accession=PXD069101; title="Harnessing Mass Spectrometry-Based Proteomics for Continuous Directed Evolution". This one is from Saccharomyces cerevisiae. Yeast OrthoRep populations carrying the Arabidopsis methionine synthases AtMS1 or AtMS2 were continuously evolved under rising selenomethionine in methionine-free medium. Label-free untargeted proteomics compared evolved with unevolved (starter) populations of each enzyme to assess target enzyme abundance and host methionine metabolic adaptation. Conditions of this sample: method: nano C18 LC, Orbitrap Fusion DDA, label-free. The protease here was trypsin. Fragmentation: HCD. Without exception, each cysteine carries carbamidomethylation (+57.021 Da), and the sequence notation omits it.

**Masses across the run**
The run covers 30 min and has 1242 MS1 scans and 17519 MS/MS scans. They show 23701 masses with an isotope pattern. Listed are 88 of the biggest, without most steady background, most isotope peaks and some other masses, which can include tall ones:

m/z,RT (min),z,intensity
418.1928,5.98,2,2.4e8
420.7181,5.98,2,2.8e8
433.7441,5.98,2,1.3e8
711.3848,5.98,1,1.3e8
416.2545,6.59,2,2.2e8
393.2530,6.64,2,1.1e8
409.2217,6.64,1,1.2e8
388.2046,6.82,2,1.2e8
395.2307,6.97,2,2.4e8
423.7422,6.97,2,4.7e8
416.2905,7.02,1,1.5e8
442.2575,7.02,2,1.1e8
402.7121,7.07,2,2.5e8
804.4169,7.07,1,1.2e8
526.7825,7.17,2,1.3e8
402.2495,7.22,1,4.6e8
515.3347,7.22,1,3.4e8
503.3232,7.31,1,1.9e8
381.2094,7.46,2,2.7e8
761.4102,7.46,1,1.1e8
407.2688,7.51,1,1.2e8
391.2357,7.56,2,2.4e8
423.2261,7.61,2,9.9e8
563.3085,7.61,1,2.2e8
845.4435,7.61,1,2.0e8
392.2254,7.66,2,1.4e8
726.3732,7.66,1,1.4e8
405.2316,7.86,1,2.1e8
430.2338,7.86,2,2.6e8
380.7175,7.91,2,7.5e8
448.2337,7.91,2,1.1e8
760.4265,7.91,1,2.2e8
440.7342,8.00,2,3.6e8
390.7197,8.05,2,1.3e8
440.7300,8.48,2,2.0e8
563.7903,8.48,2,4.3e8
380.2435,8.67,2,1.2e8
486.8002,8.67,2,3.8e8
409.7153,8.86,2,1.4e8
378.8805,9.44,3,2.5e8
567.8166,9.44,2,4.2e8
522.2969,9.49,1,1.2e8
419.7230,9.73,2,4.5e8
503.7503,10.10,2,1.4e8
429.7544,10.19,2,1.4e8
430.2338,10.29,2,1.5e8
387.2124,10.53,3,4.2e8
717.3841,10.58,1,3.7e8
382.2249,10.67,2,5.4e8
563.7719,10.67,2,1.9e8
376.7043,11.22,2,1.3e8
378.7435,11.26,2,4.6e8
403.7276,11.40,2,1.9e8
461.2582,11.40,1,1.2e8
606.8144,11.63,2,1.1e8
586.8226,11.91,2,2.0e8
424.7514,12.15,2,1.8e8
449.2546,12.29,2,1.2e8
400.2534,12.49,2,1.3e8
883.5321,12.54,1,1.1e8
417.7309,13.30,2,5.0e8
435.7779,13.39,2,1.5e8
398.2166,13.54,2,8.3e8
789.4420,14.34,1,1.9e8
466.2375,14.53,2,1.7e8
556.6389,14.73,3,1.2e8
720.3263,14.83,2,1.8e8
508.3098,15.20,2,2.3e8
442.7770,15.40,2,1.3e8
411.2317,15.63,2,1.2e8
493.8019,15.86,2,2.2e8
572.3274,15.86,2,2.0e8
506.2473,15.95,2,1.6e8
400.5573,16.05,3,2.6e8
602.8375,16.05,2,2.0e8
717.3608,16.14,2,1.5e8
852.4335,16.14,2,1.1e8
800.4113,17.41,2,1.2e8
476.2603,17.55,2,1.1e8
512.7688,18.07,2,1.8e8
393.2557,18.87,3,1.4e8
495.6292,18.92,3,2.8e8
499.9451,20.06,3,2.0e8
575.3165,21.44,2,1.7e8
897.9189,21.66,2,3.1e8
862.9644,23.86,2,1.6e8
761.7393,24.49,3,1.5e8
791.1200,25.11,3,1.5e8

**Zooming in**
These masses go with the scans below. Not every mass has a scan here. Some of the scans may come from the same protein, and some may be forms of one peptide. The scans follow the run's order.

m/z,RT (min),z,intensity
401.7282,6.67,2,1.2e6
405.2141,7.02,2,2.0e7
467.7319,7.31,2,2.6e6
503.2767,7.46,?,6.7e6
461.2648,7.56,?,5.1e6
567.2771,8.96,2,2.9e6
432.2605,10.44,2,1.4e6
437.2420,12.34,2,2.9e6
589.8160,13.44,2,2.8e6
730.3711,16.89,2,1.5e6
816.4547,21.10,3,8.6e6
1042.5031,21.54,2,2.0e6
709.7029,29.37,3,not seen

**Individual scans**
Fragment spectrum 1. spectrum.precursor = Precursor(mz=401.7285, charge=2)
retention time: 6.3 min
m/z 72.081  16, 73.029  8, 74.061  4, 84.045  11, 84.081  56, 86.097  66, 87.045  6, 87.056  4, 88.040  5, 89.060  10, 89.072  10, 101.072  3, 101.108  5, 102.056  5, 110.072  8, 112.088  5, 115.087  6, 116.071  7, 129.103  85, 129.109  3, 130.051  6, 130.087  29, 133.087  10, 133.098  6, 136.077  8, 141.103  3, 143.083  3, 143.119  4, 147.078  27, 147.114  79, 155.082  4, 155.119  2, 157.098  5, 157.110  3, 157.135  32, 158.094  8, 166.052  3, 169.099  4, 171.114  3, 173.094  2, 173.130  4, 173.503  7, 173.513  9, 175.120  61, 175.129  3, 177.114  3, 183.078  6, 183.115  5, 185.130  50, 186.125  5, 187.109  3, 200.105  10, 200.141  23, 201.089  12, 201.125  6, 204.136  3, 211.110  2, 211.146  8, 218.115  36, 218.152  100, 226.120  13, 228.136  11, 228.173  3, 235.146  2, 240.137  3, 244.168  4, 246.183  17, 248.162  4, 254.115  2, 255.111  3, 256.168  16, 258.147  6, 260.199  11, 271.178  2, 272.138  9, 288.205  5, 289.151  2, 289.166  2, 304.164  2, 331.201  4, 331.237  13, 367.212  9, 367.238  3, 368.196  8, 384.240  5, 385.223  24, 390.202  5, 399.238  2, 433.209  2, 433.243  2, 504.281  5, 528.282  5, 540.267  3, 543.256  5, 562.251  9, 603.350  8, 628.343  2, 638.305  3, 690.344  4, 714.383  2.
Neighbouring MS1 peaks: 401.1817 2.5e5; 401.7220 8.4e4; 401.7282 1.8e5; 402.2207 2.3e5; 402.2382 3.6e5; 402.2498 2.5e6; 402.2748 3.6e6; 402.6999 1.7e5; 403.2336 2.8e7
ID: AQVAANTK
Confidence in the match: 85%
Other contenders: something unlisted (confidence 15%)
From: 5-oxoprolinase (OXP1, P28273)
Peak identities: 129.103 y1-H2O | 147.114 y1 | 84.081 imm K-NH3 | 130.087 y1-NH3 | 72.081 imm V | 84.045 imm Q-NH3 | 200.105 b2 | 603.350 y6 | 183.078 b2-NH3 | 101.108 imm K | 504.281 y5 | 87.056 imm N | 248.162 y2 | 74.061 imm T | 101.072 imm Q | 433.243 y4 | 271.178 a3 | 714.383 y7-NH3

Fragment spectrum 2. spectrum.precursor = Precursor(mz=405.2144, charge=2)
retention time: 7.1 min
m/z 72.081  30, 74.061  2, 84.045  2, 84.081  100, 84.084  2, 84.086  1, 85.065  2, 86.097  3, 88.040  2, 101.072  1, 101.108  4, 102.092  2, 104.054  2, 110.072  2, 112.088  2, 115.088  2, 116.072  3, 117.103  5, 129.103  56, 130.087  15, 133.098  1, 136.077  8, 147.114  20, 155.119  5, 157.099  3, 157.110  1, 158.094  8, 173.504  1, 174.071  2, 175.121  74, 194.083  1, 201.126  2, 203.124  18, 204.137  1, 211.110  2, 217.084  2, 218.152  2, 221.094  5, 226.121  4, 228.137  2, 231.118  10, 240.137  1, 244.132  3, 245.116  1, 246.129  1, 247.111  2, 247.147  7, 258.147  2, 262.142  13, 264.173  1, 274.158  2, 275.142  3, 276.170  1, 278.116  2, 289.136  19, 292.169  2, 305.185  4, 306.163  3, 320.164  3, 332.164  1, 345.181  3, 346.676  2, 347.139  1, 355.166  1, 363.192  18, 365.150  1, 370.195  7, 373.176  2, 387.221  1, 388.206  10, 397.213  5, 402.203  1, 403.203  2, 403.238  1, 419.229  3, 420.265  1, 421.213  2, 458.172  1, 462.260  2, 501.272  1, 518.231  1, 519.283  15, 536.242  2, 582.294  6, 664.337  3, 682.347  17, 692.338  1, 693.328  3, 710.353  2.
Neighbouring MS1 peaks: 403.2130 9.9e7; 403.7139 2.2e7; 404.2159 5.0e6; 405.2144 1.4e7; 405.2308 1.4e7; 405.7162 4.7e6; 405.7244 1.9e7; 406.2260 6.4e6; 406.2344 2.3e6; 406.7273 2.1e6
ID: VQYNSAK
Confidence in the match: 99%
From: NADP-specific glutamate dehydrogenase 1 (GDH1, P07262)
Peak identities: 84.081 imm K-NH3 | 129.103 y1-H2O | 72.081 imm V | 147.114 y1 | 130.087 y1-NH3 | 136.077 imm Y | 582.294 y5 | 305.185 y3 | 101.108 imm K | 693.328 y6-NH3 | 419.229 y4 | 211.110 b2-NH3 | 218.152 y2 | 228.137 b2 | 710.353 y6 | 84.045 imm Q-NH3 | 346.676 y6-H2O^2 | 201.126 y2-NH3 | 692.338 y6-H2O | 101.072 imm Q | 402.203 y4-NH3

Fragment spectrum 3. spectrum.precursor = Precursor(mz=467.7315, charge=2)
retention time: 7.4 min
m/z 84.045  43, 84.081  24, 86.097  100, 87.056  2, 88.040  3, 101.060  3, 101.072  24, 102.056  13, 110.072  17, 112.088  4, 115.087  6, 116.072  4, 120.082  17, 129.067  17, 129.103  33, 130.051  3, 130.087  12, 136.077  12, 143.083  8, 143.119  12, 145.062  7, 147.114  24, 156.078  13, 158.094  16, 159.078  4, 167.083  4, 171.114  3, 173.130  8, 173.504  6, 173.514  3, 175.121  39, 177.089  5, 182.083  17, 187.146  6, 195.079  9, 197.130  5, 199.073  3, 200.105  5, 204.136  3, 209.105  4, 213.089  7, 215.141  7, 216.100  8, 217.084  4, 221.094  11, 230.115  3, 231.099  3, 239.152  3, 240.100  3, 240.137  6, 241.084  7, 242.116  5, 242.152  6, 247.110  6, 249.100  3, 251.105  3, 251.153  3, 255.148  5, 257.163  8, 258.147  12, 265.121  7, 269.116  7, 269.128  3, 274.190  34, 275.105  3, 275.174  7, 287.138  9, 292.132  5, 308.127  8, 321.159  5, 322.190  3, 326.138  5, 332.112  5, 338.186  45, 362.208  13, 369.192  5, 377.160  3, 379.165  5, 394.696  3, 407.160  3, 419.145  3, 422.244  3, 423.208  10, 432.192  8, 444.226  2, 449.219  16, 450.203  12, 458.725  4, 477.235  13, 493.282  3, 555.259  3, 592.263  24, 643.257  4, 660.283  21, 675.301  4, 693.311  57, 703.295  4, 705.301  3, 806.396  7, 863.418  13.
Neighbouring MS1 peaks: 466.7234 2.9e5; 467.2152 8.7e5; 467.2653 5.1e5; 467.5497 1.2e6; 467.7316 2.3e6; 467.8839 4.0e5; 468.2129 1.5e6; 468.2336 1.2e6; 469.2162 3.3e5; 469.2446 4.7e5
ID: AGLTDDSQK
Confidence in the match: 99%
From: Phospho-2-dehydro-3-deoxyheptonate aldolase, phenylalanine-inhibited (ARO3, P14843)
Peak identities: 86.097 imm L/I | 693.311 y6 | 84.045 imm Q-NH3 | 129.103 y1-H2O | 592.263 y5 | 84.081 imm K-NH3 | 101.072 a2 | 147.114 y1 | 660.283 b7 | 129.067 b2 | 477.235 y4 | 362.208 y3 | 863.418 y8 | 258.147 y2-NH3 | 130.087 y1-NH3 | 423.208 y8-H2O^2 | 257.163 y2-H2O | 806.396 y7 | 275.174 y2 | 242.152 b3 | 332.112 TDD internal | 458.725 prec-H2O^2 | 675.301 y6-H2O | 88.040 imm D | 419.145 TDDS internal | 394.696 y7-H2O^2 | 230.115 y4-H2O^2

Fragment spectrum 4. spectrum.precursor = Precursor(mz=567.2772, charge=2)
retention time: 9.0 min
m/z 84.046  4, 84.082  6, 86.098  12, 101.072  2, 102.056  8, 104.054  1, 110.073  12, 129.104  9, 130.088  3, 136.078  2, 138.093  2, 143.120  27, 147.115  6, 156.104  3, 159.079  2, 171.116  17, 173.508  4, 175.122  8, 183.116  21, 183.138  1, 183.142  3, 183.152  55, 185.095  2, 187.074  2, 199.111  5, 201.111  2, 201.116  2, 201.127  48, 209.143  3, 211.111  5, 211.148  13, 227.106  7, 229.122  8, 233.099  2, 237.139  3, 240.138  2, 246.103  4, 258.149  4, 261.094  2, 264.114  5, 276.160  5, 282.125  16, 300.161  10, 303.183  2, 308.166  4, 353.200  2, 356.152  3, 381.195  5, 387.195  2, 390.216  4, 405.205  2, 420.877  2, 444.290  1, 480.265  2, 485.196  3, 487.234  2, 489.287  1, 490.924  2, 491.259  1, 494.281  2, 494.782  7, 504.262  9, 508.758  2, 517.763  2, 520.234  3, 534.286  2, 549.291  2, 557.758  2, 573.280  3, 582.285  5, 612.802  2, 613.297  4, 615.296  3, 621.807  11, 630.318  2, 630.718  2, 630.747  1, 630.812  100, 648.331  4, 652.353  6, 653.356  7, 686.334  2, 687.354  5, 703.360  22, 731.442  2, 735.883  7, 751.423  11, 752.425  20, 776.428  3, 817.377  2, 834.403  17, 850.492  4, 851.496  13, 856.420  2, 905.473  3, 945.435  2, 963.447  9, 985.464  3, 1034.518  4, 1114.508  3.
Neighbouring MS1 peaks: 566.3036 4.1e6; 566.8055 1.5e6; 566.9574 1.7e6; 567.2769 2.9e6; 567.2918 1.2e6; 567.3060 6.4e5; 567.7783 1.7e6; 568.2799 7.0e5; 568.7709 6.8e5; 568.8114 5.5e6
ID: GLEMAQNSQR
Confidence in the match: 99%
From: NADP-specific glutamate dehydrogenase 1 (GDH1, P07262)
Peak identities: 143.120 a2 | 703.360 y6 | 834.403 y7 | 171.116 b2 | 86.098 imm L/I | 300.161 b3 | 963.447 y8 | 504.262 y4 | 102.056 imm E | 175.122 y1 | 84.046 imm E-H2O | 390.216 y3 | 615.296 y5-NH3 | 101.072 imm Q | 945.435 y8-H2O | 686.334 y6-NH3 | 303.183 y2 | 487.234 y4-NH3 | 817.377 y7-NH3 | 104.054 imm M

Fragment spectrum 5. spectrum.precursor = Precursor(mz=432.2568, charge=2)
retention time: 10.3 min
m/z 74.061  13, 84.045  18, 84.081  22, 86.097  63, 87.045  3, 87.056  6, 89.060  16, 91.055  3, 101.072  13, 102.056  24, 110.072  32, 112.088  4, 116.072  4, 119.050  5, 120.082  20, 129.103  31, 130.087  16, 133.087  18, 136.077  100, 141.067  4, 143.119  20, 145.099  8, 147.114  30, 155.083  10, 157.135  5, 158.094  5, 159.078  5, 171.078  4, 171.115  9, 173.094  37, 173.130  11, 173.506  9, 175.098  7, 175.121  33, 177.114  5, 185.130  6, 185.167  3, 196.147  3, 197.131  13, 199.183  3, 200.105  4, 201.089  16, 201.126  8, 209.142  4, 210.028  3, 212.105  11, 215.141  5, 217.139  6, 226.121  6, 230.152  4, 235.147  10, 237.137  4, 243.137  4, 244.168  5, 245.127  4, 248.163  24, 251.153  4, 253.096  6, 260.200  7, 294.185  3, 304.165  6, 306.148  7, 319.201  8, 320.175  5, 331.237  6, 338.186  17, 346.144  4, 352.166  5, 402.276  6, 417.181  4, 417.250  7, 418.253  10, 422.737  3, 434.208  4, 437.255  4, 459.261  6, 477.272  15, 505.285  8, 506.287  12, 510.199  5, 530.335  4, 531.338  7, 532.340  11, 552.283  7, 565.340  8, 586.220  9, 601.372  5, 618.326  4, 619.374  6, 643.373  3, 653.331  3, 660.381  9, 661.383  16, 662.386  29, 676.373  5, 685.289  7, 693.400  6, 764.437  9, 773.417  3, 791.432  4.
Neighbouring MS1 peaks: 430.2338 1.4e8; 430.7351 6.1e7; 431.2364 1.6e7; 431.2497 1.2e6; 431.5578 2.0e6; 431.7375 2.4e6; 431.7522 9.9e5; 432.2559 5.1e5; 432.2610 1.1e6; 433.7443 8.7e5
ID: VAQYAALK
Confidence in the match: 98%
From: NADP-specific glutamate dehydrogenase 1 (GDH1, P07262) (or a close relative)
Peak identities: 136.077 imm Y | 86.097 imm L/I | 129.103 y1-H2O | 147.114 y1 | 84.081 imm K-NH3 | 143.119 a2 | 84.045 imm Q-NH3 | 130.087 y1-NH3 | 101.072 imm Q | 764.437 y7 | 171.115 b2 | 565.340 y5 | 260.200 y2 | 306.148 YAA internal | 331.237 y3 | 693.400 y6 | 402.276 y4 | 676.373 y6-NH3 | 434.208 AQYA internal

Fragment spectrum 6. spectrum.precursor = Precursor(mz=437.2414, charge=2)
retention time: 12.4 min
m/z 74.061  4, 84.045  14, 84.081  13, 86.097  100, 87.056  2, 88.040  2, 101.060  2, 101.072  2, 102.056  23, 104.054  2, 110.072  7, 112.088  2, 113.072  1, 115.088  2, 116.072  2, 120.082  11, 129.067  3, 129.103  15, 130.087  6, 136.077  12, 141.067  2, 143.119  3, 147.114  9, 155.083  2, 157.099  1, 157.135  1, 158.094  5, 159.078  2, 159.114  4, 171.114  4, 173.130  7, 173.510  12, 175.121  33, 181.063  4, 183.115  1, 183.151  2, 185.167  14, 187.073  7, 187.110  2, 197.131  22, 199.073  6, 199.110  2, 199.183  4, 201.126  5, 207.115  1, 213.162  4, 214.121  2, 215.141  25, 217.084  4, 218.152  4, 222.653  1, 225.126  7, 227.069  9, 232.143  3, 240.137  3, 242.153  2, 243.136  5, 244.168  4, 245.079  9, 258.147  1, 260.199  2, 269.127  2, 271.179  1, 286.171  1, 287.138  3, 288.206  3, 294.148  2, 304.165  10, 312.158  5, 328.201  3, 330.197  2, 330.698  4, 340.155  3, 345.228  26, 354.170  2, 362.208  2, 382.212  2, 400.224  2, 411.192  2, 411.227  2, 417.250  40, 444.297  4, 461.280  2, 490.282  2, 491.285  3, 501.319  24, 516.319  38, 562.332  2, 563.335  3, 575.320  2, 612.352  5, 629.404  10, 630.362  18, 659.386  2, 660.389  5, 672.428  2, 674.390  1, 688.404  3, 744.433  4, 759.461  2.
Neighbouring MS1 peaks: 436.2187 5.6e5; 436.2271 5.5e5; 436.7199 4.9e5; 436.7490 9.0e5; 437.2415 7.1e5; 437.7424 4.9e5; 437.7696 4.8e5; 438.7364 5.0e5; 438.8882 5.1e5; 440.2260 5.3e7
ID: EDIVLER
Confidence in the match: 99%
From: 5-oxoprolinase (OXP1, P28273)
Peak identities: 86.097 imm L/I | 417.250 y3 | 516.319 y4 | 175.121 y1 | 215.141 LE-CO internal | 102.056 a1 | 84.045 imm E-H2O | 185.167 IV-CO internal | 304.165 y2 | 629.404 y5 | 245.079 b2 | 227.069 b2-H2O | 225.126 LE-H2O internal | 243.136 LE internal | 158.094 y1-NH3 | 217.084 a2 | 213.162 IV internal | 744.433 y6 | 287.138 y2-NH3 | 340.155 b3-H2O | 400.224 y3-NH3 | 112.088 imm R-NH3 | 88.040 imm D

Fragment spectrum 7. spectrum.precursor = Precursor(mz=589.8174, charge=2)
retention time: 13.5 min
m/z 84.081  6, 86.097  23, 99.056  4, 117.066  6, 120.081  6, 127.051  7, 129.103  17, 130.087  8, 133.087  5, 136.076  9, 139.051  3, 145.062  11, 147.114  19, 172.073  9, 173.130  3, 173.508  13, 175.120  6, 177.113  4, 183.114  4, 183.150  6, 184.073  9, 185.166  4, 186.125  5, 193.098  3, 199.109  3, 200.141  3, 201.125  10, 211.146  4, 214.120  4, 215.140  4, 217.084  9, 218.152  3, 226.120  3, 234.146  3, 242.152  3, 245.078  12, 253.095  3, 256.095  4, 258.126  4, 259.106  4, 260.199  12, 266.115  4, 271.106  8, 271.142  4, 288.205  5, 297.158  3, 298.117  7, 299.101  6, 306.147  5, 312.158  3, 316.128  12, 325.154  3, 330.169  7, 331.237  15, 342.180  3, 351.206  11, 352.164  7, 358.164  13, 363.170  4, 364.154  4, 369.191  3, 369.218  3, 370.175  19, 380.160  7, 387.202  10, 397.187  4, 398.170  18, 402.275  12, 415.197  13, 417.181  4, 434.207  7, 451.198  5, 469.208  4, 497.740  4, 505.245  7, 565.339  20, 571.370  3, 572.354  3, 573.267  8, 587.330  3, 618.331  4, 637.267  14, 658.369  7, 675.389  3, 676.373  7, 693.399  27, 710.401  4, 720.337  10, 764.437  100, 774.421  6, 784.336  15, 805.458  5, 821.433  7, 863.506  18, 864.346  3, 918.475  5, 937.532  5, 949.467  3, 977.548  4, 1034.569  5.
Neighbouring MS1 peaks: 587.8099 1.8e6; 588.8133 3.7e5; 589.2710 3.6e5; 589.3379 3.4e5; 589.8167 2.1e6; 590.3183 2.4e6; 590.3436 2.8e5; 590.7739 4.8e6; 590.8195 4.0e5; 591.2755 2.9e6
Relative to scan 5, the neutral mass is about 315.12 Da heavier. The peaks in common include that scan's y1, y2, y3, y4, y5, y6 and y7.
ID: GSGNVAQYAALK
Confidence in the match: 99%
From: NADP-specific glutamate dehydrogenase 1 (GDH1, P07262) (or a close relative)
Peak identities: 764.437 y7 | 693.399 y6 | 86.097 imm L/I | 565.339 y5 | 147.114 y1 | 863.506 y8 | 398.170 b5-NH3 | 129.103 y1-H2O | 331.237 y3 | 415.197 b5 | 316.128 b4 | 260.199 y2 | 402.275 y4 | 145.062 b2 | 387.202 a5 | 184.073 b3-H2O | 136.076 imm Y | 172.073 GN internal | 130.087 y1-NH3 | 676.373 y6-NH3 | 298.117 b4-H2O | 127.051 b2-H2O | 434.207 AQYA internal | 299.101 b4-NH3 | 84.081 imm K-NH3 | 117.066 a2 | 186.125 NV-CO internal | 1034.569 y10 | 306.147 YAA internal | 271.142 GNV internal | 259.106 SGN internal | 469.208 b6-NH3 | 214.120 NV internal | 397.187 b5-H2O | 977.548 y9 | 363.170 AQY internal | 342.180 GNVA internal

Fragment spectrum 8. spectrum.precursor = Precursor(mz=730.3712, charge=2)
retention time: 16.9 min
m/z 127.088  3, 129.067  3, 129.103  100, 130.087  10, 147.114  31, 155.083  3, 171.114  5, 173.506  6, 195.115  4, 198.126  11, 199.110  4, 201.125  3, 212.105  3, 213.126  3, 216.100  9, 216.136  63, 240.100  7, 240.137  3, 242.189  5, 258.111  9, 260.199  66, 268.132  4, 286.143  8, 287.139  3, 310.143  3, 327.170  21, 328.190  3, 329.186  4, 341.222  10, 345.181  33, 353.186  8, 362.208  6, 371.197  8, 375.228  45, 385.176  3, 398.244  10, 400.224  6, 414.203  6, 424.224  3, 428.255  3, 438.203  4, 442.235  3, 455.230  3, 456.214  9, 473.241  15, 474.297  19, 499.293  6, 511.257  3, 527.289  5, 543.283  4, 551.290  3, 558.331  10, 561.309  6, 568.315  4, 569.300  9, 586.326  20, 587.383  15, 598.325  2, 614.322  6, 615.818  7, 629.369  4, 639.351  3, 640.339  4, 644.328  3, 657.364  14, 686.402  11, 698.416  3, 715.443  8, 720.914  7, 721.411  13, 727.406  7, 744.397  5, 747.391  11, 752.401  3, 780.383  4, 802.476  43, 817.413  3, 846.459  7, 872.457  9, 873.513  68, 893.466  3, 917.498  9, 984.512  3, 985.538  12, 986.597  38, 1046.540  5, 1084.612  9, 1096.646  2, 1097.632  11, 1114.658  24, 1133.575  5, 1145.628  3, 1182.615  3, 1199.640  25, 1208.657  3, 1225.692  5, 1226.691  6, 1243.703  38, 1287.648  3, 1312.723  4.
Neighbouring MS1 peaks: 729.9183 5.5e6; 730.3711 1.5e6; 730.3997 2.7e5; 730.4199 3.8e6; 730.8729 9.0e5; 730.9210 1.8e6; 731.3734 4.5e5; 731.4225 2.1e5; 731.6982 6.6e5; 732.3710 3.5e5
ID: ATGPSEAVWYGPPK
Confidence in the match: 90%
From: NADP-specific glutamate dehydrogenase 1 (GDH1, P07262)
Peak identities: 129.103 y1-H2O | 147.114 y1 | 327.170 b4 | 747.391 y6 | 130.087 y1-NH3 | 398.244 y4 | 341.222 y3 | 917.498 y8 | 846.459 y7 | 615.818 y11^2 | 414.203 b5 | 561.309 y5 | 1133.575 y10 | 1046.540 y9 | 644.328 y12^2 | 1287.648 y12 | 155.083 b2-H2O | 212.105 b3-H2O

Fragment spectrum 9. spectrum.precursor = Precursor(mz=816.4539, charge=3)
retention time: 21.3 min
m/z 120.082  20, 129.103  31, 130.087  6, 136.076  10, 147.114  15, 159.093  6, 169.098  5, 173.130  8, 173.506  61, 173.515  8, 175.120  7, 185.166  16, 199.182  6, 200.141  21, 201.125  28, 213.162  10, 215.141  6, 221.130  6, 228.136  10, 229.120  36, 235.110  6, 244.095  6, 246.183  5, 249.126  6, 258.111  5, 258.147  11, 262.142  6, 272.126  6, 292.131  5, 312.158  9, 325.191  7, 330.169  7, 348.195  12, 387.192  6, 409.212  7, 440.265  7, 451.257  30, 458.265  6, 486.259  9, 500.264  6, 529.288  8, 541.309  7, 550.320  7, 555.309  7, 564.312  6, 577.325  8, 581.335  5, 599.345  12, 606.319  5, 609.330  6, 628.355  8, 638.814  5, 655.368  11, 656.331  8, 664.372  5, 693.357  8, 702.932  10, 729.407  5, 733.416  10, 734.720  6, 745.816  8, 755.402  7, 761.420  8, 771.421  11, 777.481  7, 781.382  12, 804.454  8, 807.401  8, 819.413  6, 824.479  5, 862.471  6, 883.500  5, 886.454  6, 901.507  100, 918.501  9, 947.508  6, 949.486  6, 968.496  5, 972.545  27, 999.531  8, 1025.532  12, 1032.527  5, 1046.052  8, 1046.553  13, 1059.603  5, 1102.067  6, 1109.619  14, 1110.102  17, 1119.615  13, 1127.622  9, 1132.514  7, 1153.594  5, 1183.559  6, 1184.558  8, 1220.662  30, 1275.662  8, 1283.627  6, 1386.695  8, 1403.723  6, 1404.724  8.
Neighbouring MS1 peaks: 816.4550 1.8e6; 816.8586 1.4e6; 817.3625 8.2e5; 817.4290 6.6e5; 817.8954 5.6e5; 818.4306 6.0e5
ID: unknown

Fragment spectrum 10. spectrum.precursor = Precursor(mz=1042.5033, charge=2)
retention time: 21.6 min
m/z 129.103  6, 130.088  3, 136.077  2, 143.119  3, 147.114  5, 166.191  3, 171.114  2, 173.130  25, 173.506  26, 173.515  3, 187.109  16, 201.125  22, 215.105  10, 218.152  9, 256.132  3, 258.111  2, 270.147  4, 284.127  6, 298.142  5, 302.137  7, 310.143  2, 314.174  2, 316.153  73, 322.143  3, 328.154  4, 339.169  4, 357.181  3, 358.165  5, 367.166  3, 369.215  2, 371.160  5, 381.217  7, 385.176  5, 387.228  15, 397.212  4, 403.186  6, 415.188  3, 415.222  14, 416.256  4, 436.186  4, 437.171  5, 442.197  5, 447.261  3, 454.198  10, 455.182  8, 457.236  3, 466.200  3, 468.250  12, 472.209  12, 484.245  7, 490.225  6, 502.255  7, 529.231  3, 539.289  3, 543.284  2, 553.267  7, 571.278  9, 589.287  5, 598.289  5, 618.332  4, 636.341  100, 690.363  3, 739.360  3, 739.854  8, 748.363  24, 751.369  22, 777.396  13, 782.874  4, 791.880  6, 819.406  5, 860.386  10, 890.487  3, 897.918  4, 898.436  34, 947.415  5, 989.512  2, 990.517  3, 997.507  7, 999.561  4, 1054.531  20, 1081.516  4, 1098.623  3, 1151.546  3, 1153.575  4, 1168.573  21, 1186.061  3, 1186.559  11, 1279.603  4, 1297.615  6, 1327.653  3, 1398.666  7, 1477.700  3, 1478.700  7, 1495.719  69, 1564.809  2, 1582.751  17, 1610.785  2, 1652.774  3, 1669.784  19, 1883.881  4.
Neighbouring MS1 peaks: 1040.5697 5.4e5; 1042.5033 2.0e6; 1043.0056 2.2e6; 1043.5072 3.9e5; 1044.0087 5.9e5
ID: TVDVSSPTENGVFDPASYAK
Confidence in the match: 99%
From: Large ribosomal subunit protein eL22A (RPL22A, P05749)
Peak identities: 636.341 y6 | 316.153 b3 | 1495.719 y14 | 898.436 y8 | 173.130 a2 | 748.363 y14^2 | 201.125 b2 | 751.369 y7 | 1168.573 y11 | 1054.531 y10 | 1669.784 y16 | 1582.751 y15 | 187.109 VS internal | 387.228 a4 | 415.222 b4 | 468.250 y4 | 1186.559 b12 | 215.105 VD internal | 571.278 b6-H2O | 218.152 y2 | 739.854 y14-NH3^2 | 381.217 y3 | 1478.700 y14-NH3 | 1398.666 y13 | 502.255 b5 | 484.245 b5-H2O | 997.507 y9 | 302.137 DVS internal | 129.103 y1-H2O | 791.880 y15^2 | 1297.615 y12 | 284.127 DPA internal | 371.160 DPAS internal | 598.289 PTENGV internal | 442.197 PTEN internal | 298.142 b3-H2O | 147.114 y1 | 589.287 b6 | 328.154 PTE internal | 397.212 b4-H2O | 1883.881 y18 | 782.874 y15-H2O^2 | 1279.603 y12-H2O | 618.332 y6-H2O | 739.360 y14-H2O^2 | 539.289 y5 | 1151.546 y11-NH3 | 1477.700 y14-H2O | 256.132 PAS internal | 415.188 SPTE internal | 130.088 y1-NH3 | 322.143 ASY internal | 310.143 PTE-H2O internal | 136.077 imm Y | 314.174 VDV internal

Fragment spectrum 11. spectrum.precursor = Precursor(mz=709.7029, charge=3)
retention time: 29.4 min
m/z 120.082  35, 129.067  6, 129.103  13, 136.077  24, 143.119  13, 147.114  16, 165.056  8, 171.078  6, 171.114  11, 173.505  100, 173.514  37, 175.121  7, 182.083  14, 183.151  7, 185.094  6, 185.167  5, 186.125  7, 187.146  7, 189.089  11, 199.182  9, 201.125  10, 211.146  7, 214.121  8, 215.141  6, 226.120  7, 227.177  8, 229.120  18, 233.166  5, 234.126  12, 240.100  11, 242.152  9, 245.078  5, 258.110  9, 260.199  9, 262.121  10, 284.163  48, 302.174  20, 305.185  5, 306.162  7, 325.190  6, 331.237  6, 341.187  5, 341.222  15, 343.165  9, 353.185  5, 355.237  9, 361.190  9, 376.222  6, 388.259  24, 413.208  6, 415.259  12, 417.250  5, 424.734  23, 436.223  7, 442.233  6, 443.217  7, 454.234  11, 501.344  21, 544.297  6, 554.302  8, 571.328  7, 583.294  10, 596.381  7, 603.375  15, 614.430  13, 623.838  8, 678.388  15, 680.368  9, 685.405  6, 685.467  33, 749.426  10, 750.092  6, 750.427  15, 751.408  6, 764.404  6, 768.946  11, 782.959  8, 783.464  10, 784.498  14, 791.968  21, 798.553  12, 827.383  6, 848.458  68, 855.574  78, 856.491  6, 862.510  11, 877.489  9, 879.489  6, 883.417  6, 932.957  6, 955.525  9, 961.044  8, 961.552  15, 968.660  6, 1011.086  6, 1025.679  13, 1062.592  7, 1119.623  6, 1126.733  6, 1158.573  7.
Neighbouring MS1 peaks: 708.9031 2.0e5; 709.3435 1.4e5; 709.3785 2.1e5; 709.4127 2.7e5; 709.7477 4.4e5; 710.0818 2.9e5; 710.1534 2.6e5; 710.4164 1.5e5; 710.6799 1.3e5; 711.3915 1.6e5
ID: EQITFFNQGTLPAFDLTGK
Confidence in the match: 99%
From: UDP-N-acetylglucosamine pyrophosphorylase (QRI1, P43123)
Peak identities: 848.458 y8 | 120.082 imm F | 424.734 y8^2 | 147.114 y1 | 961.552 y9 | 129.103 y1-H2O | 454.234 b4-H2O | 240.100 b2-H2O | 201.125 y4-NH3^2 | 680.368 y6 | 258.110 b2 | 1062.592 y10 | 186.125 y2-H2O | 1119.623 y11 | 751.408 y7 | 353.185 b3-H2O | 305.185 y3

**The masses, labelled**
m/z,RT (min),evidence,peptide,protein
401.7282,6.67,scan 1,AQVAANTK,OXP1
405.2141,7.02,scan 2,VQYNSAK,GDH1
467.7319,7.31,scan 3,AGLTDDSQK,ARO3
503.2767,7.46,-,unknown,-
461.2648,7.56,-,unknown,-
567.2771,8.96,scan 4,GLEMAQNSQR,GDH1
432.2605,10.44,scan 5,VAQYAALK,GDH1 (or a close relative)
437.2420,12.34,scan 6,EDIVLER,OXP1
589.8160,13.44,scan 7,GSGNVAQYAALK,GDH1 (or a close relative)
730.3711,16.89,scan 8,ATGPSEAVWYGPPK,GDH1
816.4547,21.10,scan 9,unknown,-
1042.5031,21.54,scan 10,TVDVSSPTENGVFDPASYAK,RPL22A
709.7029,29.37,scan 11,EQITFFNQGTLPAFDLTGK,QRI1

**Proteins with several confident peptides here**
- Scans 1 and 6: 2 peptides of 5-oxoprolinase (OXP1, P28273). These scans cover residues 576-582 and 938-945 of its 1286 residues.
- Scans 2, 4, 5, 7 and 8: 5 peptides of NADP-specific glutamate dehydrogenase 1 (GDH1, P07262). These scans cover residues 64-70, 224-235, 358-371 and 382-391 of its 454 residues. 2 of the peptides could also come from a close relative.